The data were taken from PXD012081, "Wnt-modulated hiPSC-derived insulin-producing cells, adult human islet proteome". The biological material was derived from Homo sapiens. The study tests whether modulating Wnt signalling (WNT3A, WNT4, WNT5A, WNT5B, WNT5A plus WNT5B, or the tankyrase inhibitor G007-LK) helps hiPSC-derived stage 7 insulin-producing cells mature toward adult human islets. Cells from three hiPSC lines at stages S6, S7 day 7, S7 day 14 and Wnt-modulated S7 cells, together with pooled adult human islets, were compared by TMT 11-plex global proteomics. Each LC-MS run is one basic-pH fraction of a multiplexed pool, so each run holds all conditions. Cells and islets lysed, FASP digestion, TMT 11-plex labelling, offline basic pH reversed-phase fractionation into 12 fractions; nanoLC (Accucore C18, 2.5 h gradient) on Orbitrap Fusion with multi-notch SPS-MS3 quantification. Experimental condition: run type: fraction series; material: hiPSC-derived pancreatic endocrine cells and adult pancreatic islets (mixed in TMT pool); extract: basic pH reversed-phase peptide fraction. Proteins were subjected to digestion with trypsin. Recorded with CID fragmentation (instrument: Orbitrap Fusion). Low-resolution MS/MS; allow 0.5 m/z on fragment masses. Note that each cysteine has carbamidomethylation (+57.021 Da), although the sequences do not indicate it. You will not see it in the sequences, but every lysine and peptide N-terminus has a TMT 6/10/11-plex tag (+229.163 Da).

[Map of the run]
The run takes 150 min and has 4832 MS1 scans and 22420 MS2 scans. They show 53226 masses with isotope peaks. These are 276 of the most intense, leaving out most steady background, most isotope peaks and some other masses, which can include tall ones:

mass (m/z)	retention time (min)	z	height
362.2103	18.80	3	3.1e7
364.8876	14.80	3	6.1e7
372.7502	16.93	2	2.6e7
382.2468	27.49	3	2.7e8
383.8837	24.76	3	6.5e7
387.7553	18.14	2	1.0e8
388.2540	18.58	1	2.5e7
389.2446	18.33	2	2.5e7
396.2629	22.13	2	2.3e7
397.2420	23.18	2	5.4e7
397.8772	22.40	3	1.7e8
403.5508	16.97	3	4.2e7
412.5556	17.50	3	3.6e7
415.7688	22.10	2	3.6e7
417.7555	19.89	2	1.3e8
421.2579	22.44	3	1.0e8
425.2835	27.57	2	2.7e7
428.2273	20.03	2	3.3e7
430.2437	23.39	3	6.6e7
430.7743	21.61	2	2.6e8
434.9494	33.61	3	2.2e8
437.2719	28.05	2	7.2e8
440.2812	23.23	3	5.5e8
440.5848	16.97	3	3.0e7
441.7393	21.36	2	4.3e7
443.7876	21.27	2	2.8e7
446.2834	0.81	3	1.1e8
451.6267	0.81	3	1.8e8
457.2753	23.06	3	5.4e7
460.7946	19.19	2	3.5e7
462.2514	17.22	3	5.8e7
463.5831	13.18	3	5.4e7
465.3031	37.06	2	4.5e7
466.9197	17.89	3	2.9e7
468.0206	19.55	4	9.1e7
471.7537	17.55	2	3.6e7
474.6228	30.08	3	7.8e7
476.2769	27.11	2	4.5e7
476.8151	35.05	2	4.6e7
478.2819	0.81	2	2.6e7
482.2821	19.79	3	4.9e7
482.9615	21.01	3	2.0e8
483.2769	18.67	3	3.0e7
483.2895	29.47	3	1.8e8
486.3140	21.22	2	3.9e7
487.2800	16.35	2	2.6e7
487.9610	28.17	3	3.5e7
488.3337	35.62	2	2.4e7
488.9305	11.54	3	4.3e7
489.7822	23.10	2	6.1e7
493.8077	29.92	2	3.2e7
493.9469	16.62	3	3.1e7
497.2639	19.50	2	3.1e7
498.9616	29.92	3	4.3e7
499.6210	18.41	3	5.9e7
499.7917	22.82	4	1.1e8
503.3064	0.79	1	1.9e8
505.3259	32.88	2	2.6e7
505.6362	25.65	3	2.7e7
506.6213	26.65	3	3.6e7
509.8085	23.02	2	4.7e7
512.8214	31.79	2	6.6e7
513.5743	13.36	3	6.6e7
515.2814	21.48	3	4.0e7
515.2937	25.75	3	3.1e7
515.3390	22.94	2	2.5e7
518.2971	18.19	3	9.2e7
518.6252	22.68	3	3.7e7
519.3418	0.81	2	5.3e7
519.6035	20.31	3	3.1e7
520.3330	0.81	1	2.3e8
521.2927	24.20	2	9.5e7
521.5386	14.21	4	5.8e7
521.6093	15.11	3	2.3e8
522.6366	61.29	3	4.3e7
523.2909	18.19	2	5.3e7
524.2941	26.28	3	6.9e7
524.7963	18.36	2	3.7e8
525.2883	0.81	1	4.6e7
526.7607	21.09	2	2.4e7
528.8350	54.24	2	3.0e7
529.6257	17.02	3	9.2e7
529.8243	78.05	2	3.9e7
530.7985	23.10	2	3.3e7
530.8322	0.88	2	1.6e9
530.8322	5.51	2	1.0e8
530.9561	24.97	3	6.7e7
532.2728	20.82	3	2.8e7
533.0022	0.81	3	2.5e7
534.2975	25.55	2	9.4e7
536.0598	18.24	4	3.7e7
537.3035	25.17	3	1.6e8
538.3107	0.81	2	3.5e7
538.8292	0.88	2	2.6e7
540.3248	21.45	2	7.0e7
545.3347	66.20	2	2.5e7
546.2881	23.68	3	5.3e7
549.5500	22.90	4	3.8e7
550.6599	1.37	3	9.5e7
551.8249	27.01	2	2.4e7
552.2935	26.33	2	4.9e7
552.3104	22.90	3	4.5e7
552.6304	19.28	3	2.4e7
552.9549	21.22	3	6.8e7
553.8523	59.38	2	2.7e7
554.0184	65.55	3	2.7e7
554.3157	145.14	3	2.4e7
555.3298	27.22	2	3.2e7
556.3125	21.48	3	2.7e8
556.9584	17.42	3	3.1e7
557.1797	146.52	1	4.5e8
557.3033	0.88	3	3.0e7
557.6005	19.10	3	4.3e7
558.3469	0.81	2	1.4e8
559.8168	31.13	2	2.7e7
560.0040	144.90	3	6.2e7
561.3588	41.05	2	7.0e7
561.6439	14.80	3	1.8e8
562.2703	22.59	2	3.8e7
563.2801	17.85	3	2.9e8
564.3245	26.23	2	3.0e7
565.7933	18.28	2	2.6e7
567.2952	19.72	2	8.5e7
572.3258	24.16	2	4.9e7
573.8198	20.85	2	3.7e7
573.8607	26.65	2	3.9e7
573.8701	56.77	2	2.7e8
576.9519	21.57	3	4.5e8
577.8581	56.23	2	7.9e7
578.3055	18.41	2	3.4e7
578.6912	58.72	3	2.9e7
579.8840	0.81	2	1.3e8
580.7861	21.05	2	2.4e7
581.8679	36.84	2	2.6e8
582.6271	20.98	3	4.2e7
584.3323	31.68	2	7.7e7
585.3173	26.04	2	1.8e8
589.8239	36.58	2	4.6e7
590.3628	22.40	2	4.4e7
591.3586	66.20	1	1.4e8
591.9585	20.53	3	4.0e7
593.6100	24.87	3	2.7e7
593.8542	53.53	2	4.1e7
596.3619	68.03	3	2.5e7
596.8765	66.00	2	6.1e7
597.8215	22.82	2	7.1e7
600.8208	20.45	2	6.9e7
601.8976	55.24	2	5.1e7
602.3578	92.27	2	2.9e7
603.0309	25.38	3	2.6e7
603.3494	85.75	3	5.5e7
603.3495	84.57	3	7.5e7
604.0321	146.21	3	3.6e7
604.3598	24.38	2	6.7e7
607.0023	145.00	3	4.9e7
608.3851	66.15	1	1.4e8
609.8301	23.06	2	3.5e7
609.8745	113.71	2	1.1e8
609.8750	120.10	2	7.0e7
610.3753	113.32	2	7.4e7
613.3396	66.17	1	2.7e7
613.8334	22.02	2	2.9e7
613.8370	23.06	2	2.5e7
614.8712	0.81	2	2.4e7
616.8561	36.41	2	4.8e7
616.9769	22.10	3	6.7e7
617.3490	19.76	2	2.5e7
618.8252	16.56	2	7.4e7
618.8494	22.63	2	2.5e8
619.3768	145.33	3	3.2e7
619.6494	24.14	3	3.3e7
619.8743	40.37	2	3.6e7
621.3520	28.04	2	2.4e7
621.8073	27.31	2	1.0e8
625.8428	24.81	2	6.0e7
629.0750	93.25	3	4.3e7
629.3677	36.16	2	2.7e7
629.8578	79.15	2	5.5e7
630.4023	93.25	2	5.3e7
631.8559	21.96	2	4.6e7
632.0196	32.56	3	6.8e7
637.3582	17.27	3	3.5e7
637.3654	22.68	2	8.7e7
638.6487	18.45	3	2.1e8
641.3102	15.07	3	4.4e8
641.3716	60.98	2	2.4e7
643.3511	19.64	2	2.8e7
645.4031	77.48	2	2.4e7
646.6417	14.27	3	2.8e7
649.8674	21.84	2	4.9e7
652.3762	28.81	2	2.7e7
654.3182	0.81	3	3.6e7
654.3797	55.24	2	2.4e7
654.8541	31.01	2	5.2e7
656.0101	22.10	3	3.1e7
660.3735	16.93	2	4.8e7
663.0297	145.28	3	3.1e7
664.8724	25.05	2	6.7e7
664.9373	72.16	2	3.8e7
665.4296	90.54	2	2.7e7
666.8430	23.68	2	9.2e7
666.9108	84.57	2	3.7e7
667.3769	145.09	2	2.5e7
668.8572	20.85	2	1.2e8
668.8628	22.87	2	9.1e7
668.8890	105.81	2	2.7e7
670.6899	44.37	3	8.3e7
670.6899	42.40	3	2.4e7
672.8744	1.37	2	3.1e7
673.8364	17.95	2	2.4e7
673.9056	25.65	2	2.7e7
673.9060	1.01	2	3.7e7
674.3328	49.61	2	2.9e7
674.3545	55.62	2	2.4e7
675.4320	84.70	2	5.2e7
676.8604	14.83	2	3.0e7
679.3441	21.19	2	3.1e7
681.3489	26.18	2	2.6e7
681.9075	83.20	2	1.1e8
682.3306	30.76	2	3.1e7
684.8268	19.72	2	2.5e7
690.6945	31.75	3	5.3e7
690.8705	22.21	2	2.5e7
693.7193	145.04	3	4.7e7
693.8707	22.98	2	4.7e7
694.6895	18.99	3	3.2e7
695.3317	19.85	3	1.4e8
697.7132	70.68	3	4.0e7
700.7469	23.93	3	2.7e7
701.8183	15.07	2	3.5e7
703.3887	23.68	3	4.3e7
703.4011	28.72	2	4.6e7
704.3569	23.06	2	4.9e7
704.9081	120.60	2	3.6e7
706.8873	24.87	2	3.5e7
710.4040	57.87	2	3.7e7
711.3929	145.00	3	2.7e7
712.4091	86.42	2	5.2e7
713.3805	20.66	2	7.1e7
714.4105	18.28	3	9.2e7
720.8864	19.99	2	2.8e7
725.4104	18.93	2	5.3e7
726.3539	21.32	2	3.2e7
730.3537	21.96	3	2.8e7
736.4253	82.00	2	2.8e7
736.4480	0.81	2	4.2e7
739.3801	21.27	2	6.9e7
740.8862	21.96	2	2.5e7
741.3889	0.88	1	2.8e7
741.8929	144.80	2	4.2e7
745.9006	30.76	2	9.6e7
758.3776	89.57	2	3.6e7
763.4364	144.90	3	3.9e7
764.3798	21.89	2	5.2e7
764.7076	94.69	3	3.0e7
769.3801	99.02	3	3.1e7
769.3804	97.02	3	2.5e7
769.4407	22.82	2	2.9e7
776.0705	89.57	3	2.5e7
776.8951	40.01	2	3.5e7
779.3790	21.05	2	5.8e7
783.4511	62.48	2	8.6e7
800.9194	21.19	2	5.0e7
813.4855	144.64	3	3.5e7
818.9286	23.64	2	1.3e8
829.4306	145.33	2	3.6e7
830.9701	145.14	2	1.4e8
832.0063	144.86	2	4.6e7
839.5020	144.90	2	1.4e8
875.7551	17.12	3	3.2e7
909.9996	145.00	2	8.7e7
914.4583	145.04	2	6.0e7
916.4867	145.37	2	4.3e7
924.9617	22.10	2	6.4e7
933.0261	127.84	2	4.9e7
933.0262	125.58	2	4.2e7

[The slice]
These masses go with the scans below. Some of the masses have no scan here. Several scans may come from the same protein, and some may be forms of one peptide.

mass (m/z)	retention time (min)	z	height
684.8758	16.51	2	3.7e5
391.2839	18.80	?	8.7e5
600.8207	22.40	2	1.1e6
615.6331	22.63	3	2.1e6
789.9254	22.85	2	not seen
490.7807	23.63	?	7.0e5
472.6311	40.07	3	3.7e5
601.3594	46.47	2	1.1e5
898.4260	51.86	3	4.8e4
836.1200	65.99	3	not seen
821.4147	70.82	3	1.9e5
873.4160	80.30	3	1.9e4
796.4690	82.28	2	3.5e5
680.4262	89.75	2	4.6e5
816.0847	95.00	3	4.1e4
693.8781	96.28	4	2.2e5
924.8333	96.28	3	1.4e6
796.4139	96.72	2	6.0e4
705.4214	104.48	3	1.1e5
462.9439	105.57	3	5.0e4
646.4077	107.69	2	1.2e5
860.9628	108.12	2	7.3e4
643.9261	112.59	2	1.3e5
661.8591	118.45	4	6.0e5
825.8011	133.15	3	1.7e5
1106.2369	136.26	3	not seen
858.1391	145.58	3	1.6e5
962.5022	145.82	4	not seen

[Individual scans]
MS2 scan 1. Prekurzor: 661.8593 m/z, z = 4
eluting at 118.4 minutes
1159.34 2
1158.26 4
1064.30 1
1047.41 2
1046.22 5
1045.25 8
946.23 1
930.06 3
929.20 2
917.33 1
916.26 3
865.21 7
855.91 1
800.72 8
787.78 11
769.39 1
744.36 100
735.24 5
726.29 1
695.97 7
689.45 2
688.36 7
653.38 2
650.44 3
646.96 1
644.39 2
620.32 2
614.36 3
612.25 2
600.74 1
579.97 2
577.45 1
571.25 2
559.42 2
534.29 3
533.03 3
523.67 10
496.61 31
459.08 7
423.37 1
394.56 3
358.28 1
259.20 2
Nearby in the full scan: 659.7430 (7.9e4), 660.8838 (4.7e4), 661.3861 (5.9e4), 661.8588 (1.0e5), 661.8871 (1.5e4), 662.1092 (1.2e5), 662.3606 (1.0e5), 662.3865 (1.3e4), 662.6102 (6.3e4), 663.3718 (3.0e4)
Labelled peaks: 744.36 y13^2; 496.61 y13^3; 800.72 y14^2; 929.20 y16^2; 688.36 b4; 916.26 b6; 1045.25 b7; 1158.26 b8; 523.67 y9-18^2 or b7^2; 689.45 b4 M+1; 917.33 b6 M+1; 1046.22 b7 M+1; 1159.34 b8 M+1
Putative peptide: TEVEVEELPPIDHGIPITDRR
Confidence: 90%

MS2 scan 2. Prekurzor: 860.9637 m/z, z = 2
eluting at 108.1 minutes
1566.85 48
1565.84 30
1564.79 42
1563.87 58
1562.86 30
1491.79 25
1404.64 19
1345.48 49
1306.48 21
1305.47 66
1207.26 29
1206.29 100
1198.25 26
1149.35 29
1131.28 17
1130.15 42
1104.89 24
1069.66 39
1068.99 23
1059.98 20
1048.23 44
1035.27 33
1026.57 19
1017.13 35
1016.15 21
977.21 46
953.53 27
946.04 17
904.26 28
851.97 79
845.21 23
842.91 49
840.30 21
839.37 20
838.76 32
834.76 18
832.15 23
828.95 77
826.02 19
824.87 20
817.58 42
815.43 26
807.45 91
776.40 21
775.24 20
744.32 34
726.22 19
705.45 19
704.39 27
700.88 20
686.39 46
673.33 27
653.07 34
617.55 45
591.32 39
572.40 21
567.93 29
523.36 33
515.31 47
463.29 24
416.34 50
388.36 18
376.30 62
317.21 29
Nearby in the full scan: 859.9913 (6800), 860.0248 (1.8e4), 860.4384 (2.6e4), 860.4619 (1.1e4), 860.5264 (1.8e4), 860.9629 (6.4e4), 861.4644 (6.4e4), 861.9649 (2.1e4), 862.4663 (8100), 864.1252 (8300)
Labelled peaks: 376.30 y1; 523.36 y2; 686.39 y3; 817.58 y4; 977.21 y5; 1048.23 y6; 1149.35 y7; 1206.29 y8; 1305.47 y9; 653.07 y9^2; 1404.64 y10; 317.21 b1; 416.34 b2; 515.31 b3; 572.40 b4; 673.33 b5; 744.32 b6; 904.26 b7; 1035.27 b8; 1198.25 b9; 1345.48 b10; 726.22 b6-18; 851.97 p-18^2; 1207.26 y8 M+1; 1306.48 y9 M+1
Putative peptide: SVVGTACMYFK
Confidence: 99%

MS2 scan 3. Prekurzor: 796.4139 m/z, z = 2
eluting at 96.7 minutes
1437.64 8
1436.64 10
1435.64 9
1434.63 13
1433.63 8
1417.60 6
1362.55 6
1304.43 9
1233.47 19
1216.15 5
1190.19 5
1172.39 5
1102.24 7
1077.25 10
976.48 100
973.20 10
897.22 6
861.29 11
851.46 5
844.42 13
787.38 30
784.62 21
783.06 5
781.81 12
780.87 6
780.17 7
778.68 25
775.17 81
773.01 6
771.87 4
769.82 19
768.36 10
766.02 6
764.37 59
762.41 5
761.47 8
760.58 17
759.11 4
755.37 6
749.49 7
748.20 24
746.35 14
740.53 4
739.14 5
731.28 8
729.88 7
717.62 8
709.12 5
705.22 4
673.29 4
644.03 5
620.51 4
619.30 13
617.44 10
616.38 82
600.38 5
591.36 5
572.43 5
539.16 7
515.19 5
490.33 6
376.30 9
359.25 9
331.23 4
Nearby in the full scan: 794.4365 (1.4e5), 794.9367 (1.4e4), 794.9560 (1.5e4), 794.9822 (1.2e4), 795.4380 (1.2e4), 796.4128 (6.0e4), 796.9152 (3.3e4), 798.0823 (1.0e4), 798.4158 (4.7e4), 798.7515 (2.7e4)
Labelled peaks: 515.19 y4; 616.38 y5; 731.28 y6; 844.42 y7; 973.20 y8; 1233.47 y10; 359.25 b1; 490.33 b2; 619.30 b3; 748.20 b4; 861.29 b5; 976.48 b6; 1077.25 b7; 1304.43 b9; 1417.60 b10; 1172.39 b8-18; 331.23 a1; 591.36 a3; 787.38 p-18^2; 617.44 y5 M+1
Putative peptide: EMEELDTLNIR
Confidence: 99%

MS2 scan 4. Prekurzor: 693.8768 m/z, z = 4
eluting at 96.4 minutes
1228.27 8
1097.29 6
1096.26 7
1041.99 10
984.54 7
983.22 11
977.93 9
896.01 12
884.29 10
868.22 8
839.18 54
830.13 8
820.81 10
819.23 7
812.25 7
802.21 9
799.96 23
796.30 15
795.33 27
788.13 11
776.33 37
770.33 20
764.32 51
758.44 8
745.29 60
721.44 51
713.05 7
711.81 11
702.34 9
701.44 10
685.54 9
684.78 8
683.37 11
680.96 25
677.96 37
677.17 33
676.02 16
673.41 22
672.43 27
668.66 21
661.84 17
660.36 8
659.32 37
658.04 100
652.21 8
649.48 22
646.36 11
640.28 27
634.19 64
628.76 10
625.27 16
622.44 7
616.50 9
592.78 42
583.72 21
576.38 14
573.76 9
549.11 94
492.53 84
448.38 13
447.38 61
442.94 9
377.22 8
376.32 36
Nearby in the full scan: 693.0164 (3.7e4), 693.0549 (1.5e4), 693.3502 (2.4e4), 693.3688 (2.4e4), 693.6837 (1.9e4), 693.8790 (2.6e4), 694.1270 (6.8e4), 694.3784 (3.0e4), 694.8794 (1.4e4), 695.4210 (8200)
Labelled peaks: 376.32 y1; 447.38 y2; 576.38 y3; 819.23 y5; 658.04 y10^2; 701.44 y11^2; 745.29 y12^2; 795.33 y13^2; 839.18 y14^2; 659.32 b5; 977.93 b18^2; 1041.99 b19^2; 672.43 y4-18; 830.13 y14-18^2; 634.19 b11-18^2; 377.22 y1 M+1; 448.38 y2 M+1; 660.36 b5 M+1
Putative peptide: LGSTAPQVLSTSSPAQQAENEAK
Confidence: 99%

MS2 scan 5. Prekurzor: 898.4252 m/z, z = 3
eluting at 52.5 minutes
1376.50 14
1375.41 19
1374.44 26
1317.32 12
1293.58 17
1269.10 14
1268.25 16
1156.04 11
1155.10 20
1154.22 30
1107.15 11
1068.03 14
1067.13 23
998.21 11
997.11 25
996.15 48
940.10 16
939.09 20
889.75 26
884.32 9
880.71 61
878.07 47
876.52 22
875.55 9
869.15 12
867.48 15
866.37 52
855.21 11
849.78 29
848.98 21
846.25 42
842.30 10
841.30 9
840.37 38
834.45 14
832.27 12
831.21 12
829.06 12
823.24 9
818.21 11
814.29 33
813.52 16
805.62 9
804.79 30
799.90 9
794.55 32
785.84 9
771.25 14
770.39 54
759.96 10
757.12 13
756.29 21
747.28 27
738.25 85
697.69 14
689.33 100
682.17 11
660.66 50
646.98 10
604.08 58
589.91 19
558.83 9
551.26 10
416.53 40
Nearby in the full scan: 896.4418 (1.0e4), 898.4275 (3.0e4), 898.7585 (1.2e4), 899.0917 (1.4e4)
Labelled peaks: 551.26 y5; 682.17 y6; 842.30 y7; 939.09 y8; 996.15 y9; 1067.13 y10; 1154.22 y11; 1317.32 y12; 1374.44 y13; 831.21 b3; 416.53 b3^2; 604.08 b6^2; 660.66 b7^2; 770.39 b9^2; 878.07 b12^2; 804.79 b10-18^2; 814.29 b10^2 or b3-17; 997.11 y9 M+1; 1068.03 y10 M+1; 1155.10 y11 M+1; 1375.41 y13 M+1
Putative peptide: KEDSCQLGYSAGPCMGMTSR
Confidence: 99%

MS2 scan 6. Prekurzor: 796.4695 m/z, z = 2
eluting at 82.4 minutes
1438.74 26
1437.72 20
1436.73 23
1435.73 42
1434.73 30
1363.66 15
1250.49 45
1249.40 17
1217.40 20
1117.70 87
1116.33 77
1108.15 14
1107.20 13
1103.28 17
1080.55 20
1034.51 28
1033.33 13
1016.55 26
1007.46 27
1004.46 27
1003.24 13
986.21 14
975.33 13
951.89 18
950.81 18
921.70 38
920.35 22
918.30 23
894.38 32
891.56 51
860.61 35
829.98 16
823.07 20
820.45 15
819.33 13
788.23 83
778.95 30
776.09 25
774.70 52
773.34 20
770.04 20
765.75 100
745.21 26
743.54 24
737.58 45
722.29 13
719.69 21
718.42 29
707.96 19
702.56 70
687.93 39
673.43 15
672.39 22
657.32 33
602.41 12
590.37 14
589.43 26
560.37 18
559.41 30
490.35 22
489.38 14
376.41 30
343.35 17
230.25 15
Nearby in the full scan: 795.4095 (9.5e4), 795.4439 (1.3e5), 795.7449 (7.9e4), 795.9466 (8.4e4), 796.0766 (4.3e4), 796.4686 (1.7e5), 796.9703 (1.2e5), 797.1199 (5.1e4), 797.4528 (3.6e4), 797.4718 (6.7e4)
Labelled peaks: 376.41 y1; 490.35 y2; 589.43 y3; 718.42 y4; 819.33 y5; 920.35 y6; 343.35 b1; 559.41 b3; 672.39 b4; 773.34 b5; 1016.55 y7-17
Putative peptide: ISELTTEVNK
Confidence: 99%

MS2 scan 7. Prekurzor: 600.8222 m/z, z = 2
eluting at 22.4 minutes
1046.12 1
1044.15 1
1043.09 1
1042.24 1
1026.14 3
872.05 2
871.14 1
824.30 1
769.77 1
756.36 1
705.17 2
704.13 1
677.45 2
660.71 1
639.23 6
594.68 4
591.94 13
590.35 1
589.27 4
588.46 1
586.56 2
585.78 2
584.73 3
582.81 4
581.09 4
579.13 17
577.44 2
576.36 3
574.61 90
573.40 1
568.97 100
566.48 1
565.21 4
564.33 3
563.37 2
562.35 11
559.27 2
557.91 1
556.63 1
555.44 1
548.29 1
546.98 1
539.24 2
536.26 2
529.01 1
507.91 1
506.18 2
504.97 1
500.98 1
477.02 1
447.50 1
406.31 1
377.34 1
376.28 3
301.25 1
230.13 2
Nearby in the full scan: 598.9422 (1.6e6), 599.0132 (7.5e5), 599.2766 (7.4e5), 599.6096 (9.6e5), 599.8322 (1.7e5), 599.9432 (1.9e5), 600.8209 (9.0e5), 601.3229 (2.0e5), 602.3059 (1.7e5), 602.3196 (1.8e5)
Labelled peaks: 574.61 y5; 591.94 p-18^2
Putative peptide: EHMQAVTR
Confidence: 75%
Close rivals: anything else, probability 25%

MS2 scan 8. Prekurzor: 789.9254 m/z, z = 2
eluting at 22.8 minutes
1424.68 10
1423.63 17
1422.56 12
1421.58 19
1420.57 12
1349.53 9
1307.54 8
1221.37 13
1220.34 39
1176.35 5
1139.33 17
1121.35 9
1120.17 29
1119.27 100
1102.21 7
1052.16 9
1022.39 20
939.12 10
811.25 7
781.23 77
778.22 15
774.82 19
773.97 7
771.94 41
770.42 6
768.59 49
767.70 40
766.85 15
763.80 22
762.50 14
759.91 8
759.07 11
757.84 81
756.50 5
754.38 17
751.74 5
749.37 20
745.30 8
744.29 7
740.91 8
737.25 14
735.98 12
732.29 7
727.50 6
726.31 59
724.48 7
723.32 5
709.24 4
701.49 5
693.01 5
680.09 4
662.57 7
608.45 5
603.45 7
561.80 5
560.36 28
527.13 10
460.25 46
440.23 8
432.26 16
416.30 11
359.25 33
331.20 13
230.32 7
Labelled peaks: 440.23 y4; 527.13 y5; 754.38 y7; 811.25 y8; 1022.39 y10; 1119.27 y11; 560.36 y11^2; 1220.34 y12; 359.25 b1; 460.25 b2; 768.59 b5; 1139.33 b9; 1307.54 b11; 737.25 y7-17; 331.20 a1; 432.26 a2; 781.23 p-18^2; 1120.17 y11 M+1; 1221.37 y12 M+1
Putative peptide: ETPPNGNLSPAPR
Confidence: 99%

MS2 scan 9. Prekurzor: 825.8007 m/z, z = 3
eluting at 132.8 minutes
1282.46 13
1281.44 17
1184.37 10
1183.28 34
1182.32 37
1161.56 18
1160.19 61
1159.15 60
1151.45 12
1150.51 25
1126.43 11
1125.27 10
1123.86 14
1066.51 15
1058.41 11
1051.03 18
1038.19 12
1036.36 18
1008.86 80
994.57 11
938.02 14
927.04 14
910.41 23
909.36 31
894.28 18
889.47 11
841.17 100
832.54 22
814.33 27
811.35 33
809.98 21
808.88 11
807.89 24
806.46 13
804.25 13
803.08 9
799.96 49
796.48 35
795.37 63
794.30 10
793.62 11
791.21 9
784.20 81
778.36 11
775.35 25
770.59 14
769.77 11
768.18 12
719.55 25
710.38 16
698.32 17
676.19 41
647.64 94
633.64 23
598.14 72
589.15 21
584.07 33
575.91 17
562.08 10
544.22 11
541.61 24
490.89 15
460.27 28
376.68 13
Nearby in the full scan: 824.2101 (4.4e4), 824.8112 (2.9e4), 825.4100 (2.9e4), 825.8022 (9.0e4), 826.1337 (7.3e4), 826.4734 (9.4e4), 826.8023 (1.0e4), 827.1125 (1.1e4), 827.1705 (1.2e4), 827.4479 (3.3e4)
Labelled peaks: 698.32 y6; 795.37 y7; 909.36 y8; 1182.32 y11; 1281.44 y12; 927.04 y15^2; 1008.86 y16^2; 1066.51 y17^2; 460.27 b2; 490.89 b4^2; 598.14 b6^2; 647.64 b7^2; 676.19 b8^2; 719.55 b9^2; 784.20 b10^2; 841.17 b11^2; 889.47 b12^2; 938.02 b13^2; 994.57 b14^2; 778.36 y7-17; 710.38 b9-18^2; 796.48 y7 M+1; 910.41 y8 M+1; 1183.28 y11 M+1; 1282.46 y12 M+1
Putative peptide: DDYKTLVGSENPPLTVIR
Confidence: 99%

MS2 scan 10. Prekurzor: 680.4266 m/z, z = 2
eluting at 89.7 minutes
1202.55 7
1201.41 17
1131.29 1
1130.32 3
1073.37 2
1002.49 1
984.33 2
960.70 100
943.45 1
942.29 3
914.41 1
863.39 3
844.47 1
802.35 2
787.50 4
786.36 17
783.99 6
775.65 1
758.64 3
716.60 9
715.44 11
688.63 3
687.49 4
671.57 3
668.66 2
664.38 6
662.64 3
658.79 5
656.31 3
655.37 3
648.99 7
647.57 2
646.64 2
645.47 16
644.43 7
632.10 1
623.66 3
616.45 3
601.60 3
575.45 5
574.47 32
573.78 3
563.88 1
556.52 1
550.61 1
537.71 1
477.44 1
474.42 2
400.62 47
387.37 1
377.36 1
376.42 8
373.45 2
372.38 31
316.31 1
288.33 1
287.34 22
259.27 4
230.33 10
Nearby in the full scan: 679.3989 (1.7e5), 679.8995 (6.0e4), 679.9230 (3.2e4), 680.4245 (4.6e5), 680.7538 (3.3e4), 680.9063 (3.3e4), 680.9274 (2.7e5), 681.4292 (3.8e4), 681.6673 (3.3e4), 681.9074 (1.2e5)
Labelled peaks: 376.42 y1; 574.47 y3; 645.47 y4; 960.70 y7; 287.34 b1; 400.62 b2; 644.43 b4; 715.44 b5; 786.36 b6; 259.27 a1; 372.38 a2; 616.45 a4; 687.49 a5; 758.64 a6; 671.57 p-18^2; 377.36 y1 M+1; 575.45 y3 M+1; 646.64 y4 M+1; 787.50 b6 M+1
Putative peptide: GIPFAAPTK
Confidence: 99%

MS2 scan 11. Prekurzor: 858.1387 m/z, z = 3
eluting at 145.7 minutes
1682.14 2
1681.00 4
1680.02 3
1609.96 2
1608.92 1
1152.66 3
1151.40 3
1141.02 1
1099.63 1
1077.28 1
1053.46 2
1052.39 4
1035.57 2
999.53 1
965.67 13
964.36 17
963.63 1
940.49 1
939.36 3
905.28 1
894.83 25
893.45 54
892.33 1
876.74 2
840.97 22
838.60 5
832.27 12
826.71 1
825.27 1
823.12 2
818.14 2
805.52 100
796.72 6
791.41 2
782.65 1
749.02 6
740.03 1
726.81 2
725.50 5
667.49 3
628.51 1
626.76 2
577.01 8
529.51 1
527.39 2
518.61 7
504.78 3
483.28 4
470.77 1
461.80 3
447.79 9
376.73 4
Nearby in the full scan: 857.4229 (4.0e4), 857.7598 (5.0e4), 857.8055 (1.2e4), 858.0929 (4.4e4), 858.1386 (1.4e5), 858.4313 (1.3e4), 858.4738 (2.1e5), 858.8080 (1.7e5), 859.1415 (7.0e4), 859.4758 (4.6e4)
Labelled peaks: 667.49 y3; 893.45 y5; 964.36 y6; 725.50 b5; 838.60 b6; 1608.92 b13; 1680.02 b14; 527.39 a3; 1609.96 b13 M+1
Putative peptide: NPNAVLTLVDDNLAPEYQK
Confidence: 99%

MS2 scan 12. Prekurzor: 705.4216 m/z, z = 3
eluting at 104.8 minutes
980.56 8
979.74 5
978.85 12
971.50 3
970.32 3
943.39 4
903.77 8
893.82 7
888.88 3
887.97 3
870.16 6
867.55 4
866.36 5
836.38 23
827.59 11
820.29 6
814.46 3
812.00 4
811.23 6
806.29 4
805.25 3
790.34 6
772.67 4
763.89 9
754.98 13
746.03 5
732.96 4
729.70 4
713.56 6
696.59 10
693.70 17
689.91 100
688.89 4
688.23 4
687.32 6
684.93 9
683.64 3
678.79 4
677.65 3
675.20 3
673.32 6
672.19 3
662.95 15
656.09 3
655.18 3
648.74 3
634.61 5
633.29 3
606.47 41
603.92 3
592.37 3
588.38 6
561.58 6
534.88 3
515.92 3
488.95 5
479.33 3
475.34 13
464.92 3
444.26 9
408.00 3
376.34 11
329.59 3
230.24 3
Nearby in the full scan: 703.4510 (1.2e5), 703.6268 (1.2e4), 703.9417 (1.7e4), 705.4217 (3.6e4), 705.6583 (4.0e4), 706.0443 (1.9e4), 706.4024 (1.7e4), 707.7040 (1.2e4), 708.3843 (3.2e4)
Labelled peaks: 376.34 y1; 475.34 y2; 588.38 y3; 689.91 y4; 903.77 y6; 606.47 b6^2; 662.95 b7^2; 713.56 b8^2; 763.89 b9^2; 870.16 b11^2; 754.98 b9-18^2
Putative peptide: KVYSCDLTTLVK
Confidence: 99%

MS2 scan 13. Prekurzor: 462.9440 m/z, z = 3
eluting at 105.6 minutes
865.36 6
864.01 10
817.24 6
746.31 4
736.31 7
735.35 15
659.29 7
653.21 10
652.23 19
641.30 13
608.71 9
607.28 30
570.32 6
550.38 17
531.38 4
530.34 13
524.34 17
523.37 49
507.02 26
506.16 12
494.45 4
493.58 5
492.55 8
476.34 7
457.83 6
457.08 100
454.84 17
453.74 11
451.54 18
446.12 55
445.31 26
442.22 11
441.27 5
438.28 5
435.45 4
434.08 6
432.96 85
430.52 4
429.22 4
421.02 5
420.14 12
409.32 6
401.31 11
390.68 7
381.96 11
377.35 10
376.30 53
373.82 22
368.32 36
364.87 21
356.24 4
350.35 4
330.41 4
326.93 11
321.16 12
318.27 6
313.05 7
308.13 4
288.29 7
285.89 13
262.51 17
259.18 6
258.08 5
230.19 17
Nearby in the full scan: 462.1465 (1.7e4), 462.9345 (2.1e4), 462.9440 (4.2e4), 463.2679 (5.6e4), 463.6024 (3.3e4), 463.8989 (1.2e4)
Labelled peaks: 288.29 y2; 401.31 y3; 530.34 y4; 659.29 y5; 330.41 y5^2; 746.31 y6; 373.82 y6^2; 409.32 y7^2; 442.22 b2; 570.32 b3; 641.30 b4; 429.22 b6^2; 550.38 b8^2; 607.28 b9^2; 364.87 b5^2 or y6-18^2; 457.08 p-18^3; 531.38 y4 M+1
Putative peptide: LVQASEELLR
Confidence: 99%

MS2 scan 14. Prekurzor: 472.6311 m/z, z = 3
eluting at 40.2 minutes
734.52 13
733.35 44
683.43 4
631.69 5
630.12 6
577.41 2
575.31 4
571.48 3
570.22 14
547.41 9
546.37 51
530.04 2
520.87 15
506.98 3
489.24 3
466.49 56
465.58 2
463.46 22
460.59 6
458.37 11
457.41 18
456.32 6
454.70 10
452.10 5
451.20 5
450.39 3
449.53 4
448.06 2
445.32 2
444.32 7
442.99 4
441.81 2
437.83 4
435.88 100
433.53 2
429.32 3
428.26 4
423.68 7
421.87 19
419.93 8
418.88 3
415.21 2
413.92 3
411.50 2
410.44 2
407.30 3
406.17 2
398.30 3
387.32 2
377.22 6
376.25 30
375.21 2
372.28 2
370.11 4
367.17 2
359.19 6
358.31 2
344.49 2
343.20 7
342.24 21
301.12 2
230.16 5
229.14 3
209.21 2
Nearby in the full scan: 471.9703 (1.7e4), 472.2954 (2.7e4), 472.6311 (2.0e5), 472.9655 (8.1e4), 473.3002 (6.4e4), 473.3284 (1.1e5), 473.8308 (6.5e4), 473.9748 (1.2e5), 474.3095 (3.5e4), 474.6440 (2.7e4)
Labelled peaks: 376.25 y1; 546.37 y3; 683.43 y4; 342.24 y4^2; 570.22 b3; 733.35 b4; 435.88 b5^2; 520.87 b7^2; 457.41 b2 or y2-18; 466.49 p-18^3; 377.22 y1 M+1; 547.41 y3 M+1; 734.52 b4 M+1
Putative peptide: NIIYHAVK
Confidence: 90%
Close rivals: NILYHAVK, probability 10%
I/L variants: identical fragment masses.

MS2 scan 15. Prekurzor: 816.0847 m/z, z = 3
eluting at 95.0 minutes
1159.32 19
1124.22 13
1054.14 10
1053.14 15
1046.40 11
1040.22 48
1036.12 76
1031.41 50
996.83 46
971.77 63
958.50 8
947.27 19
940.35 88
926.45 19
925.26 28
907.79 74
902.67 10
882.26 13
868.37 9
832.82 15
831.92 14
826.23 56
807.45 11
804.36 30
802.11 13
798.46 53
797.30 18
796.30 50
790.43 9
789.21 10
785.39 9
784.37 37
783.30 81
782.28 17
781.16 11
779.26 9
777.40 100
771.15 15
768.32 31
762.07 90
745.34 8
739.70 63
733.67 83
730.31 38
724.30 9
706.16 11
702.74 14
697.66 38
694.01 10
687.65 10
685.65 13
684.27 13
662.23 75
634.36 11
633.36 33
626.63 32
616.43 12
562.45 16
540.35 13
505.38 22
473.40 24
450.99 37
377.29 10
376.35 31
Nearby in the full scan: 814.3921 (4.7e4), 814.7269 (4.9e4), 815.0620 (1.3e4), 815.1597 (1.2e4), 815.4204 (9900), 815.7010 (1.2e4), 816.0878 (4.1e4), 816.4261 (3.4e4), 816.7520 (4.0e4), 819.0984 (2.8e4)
Labelled peaks: 376.35 y1; 505.38 y2; 633.36 y3; 796.30 y4; 925.26 y5; 832.82 y12^2; 882.26 y13^2; 684.27 b4; 783.30 b5; 626.63 b9^2; 662.23 b10^2; 697.66 b11^2; 826.23 b13^2; 907.79 b14^2; 971.77 b15^2; 1036.12 b16^2; 377.29 y1 M+1; 634.36 y3 M+1; 784.37 b5 M+1; 797.30 y4 M+1; 926.45 y5 M+1
Putative peptide: DHAMVPLEEAAQEYQEK
Confidence: 99%

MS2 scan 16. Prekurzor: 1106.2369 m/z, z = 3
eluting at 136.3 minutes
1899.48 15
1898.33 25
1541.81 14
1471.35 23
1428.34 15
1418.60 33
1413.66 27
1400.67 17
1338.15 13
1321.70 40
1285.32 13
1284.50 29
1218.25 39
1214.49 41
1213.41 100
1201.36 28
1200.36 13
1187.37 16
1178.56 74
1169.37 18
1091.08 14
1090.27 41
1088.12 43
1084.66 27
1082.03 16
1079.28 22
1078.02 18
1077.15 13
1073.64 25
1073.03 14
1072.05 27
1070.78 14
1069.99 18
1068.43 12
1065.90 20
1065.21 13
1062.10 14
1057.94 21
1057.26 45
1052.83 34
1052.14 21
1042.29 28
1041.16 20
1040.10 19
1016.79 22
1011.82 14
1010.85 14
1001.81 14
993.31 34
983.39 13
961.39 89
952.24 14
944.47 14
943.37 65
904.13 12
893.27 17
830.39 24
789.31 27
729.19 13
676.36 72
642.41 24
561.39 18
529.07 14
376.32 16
Labelled peaks: 376.32 y1; 561.39 y3; 676.36 y4; 789.31 y5; 904.13 y6; 961.39 y7; 1090.27 y8; 1218.25 y9; 1418.60 y11; 952.24 y15^2; 1016.79 y16^2; 1052.83 y17^2; 1187.37 y20^2; 1338.15 y23^2; 529.07 b3; 642.41 b4; 729.19 b5; 830.39 b6; 943.37 b7; 1057.26 b8; 1213.41 b10; 1284.50 b11; 1413.66 b12; 1541.81 b13; 893.27 b15^2; 993.31 b17^2; 1178.56 b20^2; 1471.35 b26^2; 1201.36 y9-17; 1400.67 y11-18; 1041.16 b18-18^2; 1169.37 b20-18^2; 944.47 b7 M+1; 1091.08 y8 M+1; 1214.49 b10 M+1; 1285.32 b11 M+1
Putative peptide: NGQLSTINGVAEQDELSLQEGDLN[Deamidated]GQK
Confidence: 98%

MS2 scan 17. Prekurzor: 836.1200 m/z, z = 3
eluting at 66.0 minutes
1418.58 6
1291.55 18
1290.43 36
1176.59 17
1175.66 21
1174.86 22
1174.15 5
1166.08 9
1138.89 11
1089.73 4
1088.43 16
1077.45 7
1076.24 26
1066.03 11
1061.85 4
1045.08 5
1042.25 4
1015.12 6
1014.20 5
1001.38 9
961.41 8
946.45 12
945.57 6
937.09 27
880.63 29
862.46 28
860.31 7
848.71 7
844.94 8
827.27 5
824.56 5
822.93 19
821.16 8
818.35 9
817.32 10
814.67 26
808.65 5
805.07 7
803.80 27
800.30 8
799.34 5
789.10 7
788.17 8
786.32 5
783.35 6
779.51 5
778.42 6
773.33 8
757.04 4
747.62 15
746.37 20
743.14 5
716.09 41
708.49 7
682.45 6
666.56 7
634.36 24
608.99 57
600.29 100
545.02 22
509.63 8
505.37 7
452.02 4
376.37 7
Labelled peaks: 376.37 y1; 505.37 y2; 545.02 y5^2; 608.99 y6^2; 666.56 y7^2; 716.09 y8^2; 822.93 y10^2; 880.63 y11^2; 1045.08 y14^2; 747.62 b5; 862.46 b6; 961.41 b7; 1290.43 b10; 1418.58 b11; 1001.38 b14^2; 1066.03 b15^2; 634.36 y3 or b4; 937.09 y12^2 or b13^2; 1088.43 y15^2 or y5; 1291.55 b10 M+1
Putative peptide: TSTDLDVDVDQPKEEK
Confidence: 99%

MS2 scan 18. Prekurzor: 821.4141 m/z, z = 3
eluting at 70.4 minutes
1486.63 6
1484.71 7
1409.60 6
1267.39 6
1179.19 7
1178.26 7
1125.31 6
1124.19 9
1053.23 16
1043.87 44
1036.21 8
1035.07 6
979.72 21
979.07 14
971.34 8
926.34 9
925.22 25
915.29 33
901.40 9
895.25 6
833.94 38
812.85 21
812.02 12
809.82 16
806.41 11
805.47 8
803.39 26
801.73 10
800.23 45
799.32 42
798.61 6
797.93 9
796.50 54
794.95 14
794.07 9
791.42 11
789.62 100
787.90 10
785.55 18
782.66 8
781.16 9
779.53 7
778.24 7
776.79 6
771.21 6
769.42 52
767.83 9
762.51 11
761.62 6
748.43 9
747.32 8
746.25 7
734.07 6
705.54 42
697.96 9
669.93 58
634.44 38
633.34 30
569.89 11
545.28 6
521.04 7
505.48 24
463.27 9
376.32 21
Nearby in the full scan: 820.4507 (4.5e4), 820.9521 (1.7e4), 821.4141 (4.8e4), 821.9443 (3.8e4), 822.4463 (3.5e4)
Against scan 15, the neutral mass is about 15.99 Da heavier. The peaks in common include scan 15's y1, y3, y4 and y5. Moved by the same mass, divided by the ion's charge: scan 15's b5 to 799.32, b9^2 to 634.44, b10^2 to 669.93, b11^2 to 705.54, b13^2 to 833.94.
Labelled peaks: 376.32 y1; 633.34 y3; 796.50 y4; 925.22 y5; 463.27 y5^2; 799.32 b5; 569.89 b8^2; 1267.39 b9; 634.44 b9^2; 669.93 b10^2; 1409.60 b11; 705.54 b11^2; 769.42 b12^2; 833.94 b13^2; 915.29 b14^2; 979.72 b15^2; 1043.87 b16^2; 779.53 y4-17; 1035.07 b16-18^2; 505.48 y2 or b7^2; 926.34 y5 M+1
Putative peptide: DHAM[Oxidation]VPLEEAAQEYQEK
Confidence: 99%

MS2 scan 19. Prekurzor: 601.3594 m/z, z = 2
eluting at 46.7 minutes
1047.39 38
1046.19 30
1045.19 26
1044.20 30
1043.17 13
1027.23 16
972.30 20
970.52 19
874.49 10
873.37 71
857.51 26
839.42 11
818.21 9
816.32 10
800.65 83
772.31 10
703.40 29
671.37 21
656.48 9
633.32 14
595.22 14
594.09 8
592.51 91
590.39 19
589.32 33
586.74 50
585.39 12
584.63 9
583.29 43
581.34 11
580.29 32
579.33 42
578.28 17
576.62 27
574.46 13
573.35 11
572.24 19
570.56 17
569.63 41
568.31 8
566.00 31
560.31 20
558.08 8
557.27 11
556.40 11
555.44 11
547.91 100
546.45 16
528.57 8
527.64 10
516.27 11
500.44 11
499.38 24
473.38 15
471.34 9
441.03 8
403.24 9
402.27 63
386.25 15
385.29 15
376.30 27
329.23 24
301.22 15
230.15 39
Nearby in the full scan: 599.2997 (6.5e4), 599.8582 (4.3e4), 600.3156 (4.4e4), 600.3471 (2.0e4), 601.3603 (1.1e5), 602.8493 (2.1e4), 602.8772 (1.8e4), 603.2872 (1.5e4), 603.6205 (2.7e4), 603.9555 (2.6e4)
Labelled peaks: 402.27 y4; 703.40 y7; 873.37 y9; 329.23 b1; 386.25 b2; 499.38 b3; 671.37 b5; 857.51 b7; 970.52 b8; 839.42 b7-18; 301.22 a1; 471.34 a3; 592.51 p-18^2; 403.24 y4 M+1; 500.44 b3 M+1; 874.49 y9 M+1
Putative peptide: VGITAEGLGR
Confidence: 99%

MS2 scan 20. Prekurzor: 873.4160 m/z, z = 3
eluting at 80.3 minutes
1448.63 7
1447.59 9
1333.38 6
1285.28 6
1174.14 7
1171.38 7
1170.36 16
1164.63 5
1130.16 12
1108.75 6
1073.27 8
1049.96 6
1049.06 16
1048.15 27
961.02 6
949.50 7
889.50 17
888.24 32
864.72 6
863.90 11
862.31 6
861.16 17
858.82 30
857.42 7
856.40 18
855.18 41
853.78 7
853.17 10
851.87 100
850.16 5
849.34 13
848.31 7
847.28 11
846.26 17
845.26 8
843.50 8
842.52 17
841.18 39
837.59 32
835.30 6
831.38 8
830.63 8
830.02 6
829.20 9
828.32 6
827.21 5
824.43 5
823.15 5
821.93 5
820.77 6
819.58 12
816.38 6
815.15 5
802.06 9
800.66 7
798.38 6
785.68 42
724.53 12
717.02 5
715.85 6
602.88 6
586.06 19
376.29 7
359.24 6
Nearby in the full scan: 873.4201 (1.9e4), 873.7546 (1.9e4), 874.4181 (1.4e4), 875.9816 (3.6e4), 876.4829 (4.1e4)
Labelled peaks: 888.24 y8; 1170.36 y11; 785.68 y15^2; 829.20 y16^2; 1048.15 b8; 1333.38 b11; 1447.59 b12; 724.53 b12^2; 1130.16 b20^2; 846.26 a6; 586.06 y11^2 or y5-17; 863.90 y17-17^2 or y17-18^2; 1049.06 b8 M+1; 1171.38 y11 M+1; 1448.63 b12 M+1
Putative peptide: MNSPSQSSPGMNPGQPTSMLSPR at M+1
Confidence: 35%
Close rivals: MNSPSQSSPGMN[Deamidated]PGQPTSMLSPR, probability 25%; anything else, probability 40%
A deamidated peptide is hard to tell from a heavier isotope of the unmodified one.

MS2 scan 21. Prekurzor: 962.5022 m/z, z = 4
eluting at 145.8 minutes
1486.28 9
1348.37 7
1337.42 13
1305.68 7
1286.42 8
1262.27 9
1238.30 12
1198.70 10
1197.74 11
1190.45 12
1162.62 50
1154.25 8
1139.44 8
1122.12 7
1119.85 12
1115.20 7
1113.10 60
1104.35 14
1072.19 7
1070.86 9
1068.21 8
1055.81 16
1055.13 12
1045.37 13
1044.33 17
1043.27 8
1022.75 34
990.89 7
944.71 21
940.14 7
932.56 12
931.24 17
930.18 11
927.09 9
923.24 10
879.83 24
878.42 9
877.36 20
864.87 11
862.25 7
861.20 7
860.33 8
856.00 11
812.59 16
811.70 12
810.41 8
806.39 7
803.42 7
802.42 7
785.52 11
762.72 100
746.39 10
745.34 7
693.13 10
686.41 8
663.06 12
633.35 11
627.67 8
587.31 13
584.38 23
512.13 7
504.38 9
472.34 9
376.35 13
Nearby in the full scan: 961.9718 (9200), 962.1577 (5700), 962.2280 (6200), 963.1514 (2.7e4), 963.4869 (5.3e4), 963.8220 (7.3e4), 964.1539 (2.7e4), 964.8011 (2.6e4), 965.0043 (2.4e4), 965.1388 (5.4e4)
Labelled peaks: 376.35 y1; 504.38 y2; 633.35 y3; 746.39 y4; 877.36 y5; 1055.81 y16^2; 1113.10 y17^2; 1162.62 y18^2; 1305.68 y21^2; 584.38 b4; 810.41 b6; 1022.75 b8; 762.72 b13^2; 1262.27 y20^2 or b22-18^2; 878.42 y5 M+1
Putative peptide: ALGIPELVSQSQAVDPEQFSSQDSNIMLEQK
Confidence: 99%

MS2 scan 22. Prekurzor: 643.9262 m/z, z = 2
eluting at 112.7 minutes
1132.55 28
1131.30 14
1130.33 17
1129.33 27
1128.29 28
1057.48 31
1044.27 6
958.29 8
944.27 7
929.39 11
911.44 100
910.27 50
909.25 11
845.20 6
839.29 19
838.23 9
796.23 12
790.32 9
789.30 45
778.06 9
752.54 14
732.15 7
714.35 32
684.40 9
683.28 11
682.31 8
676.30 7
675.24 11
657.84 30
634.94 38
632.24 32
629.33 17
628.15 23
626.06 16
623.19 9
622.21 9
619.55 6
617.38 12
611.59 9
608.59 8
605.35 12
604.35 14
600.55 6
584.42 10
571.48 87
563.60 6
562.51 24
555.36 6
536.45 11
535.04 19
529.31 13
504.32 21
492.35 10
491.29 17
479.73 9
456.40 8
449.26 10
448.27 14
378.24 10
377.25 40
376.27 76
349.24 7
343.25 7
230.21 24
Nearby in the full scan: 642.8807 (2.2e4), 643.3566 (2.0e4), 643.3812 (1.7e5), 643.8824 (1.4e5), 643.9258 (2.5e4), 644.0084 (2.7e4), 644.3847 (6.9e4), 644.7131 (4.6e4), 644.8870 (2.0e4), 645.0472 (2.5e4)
Labelled peaks: 376.27 y1; 491.29 y2; 604.35 y3; 343.25 b1; 456.40 b2; 555.36 b3; 683.28 b4; 911.44 b6; 634.94 p-18^2
Putative peptide: LIVQLDK
Confidence: 95%

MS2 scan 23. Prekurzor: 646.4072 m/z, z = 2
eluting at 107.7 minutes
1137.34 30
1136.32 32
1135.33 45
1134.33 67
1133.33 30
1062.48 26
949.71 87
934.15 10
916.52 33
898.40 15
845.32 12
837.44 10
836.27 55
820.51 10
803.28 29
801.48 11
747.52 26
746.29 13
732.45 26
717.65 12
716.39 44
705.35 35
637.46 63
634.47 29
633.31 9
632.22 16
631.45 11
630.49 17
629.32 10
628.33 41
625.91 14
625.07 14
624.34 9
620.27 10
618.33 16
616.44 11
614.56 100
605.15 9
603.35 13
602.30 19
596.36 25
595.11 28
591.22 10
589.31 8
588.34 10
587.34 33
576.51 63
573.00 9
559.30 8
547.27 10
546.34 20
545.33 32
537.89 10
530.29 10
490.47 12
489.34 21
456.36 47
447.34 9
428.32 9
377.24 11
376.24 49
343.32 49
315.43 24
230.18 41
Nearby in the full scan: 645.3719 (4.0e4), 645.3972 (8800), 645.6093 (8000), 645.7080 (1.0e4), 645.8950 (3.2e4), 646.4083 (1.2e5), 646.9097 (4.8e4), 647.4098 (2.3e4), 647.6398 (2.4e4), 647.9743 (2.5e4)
Labelled peaks: 376.24 y1; 489.34 y2; 576.51 y3; 705.35 y4; 836.27 y5; 949.71 y6; 343.32 b1; 456.36 b2; 587.34 b3; 716.39 b4; 803.28 b5; 916.52 b6; 898.40 b6-18; 428.32 a2; 559.30 a3 or y3-17; 637.46 p-18^2; 377.24 y1 M+1; 588.34 b3 M+1; 837.44 y5 M+1
Putative peptide: LLMESIK
Confidence: 99%

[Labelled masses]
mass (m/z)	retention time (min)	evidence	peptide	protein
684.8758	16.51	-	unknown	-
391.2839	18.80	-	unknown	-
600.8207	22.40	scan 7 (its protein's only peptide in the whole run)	EHMQAVTR (uncertain)	ATP6V1B1, if the peptide is right (rests on one peptide)
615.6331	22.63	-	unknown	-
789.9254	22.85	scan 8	ETPPNGNLSPAPR	PRRC2A
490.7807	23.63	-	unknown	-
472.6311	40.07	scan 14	NIIYHAVK	KDM3B (or a close relative)
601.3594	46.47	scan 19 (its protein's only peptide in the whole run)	VGITAEGLGR	SYT6 (rests on one peptide)
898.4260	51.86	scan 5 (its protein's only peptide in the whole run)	KEDSCQLGYSAGPCMGMTSR	AMBP (rests on one peptide)
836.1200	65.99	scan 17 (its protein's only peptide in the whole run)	TSTDLDVDVDQPKEEK	LTBP1 (rests on one peptide)
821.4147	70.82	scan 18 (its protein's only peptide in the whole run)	DHAM[Oxidation]VPLEEAAQEYQEK	TRIM21 (rests on one peptide)
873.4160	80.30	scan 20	MNSPSQSSPGMNPGQPTSMLSPR at M+1 (only a guess)	NCOA2, if the peptide is right
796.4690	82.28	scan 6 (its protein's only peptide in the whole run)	ISELTTEVNK	IFT74 (rests on one peptide)
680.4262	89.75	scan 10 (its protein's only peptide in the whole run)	GIPFAAPTK	CEL (rests on one peptide)
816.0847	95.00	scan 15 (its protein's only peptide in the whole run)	DHAMVPLEEAAQEYQEK	TRIM21 (rests on one peptide)
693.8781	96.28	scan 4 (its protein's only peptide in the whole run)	LGSTAPQVLSTSSPAQQAENEAK	NSFL1C (rests on one peptide)
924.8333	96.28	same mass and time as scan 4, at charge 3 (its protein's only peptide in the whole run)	LGSTAPQVLSTSSPAQQAENEAK	NSFL1C (rests on one peptide)
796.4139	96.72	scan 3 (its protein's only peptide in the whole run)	EMEELDTLNIR	DCAF6 (rests on one peptide)
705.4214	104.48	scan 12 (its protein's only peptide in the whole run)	KVYSCDLTTLVK	CHN1 (rests on one peptide)
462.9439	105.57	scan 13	LVQASEELLR	NME3
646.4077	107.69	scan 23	LLMESIK	POLR1A
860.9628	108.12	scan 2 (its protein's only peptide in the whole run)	SVVGTACMYFK	CCNH (rests on one peptide)
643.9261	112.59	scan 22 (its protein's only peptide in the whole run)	LIVQLDK	SLC34A2 (rests on one peptide)
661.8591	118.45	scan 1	TEVEVEELPPIDHGIPITDRR	IMPACT
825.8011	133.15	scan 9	DDYKTLVGSENPPLTVIR	IQGAP2
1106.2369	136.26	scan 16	NGQLSTINGVAEQDELSLQEGDLN[Deamidated]GQK	AKAP12
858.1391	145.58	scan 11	NPNAVLTLVDDNLAPEYQK	IQGAP2
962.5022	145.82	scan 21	ALGIPELVSQSQAVDPEQFSSQDSNIMLEQK	NCOA2

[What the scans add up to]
- Scans 9 and 11: 2 peptides of Ras GTPase-activating-like protein IQGAP2 (IQGAP2, Q13576). These scans cover residues 239-257 and 768-785 of its 1575 residues.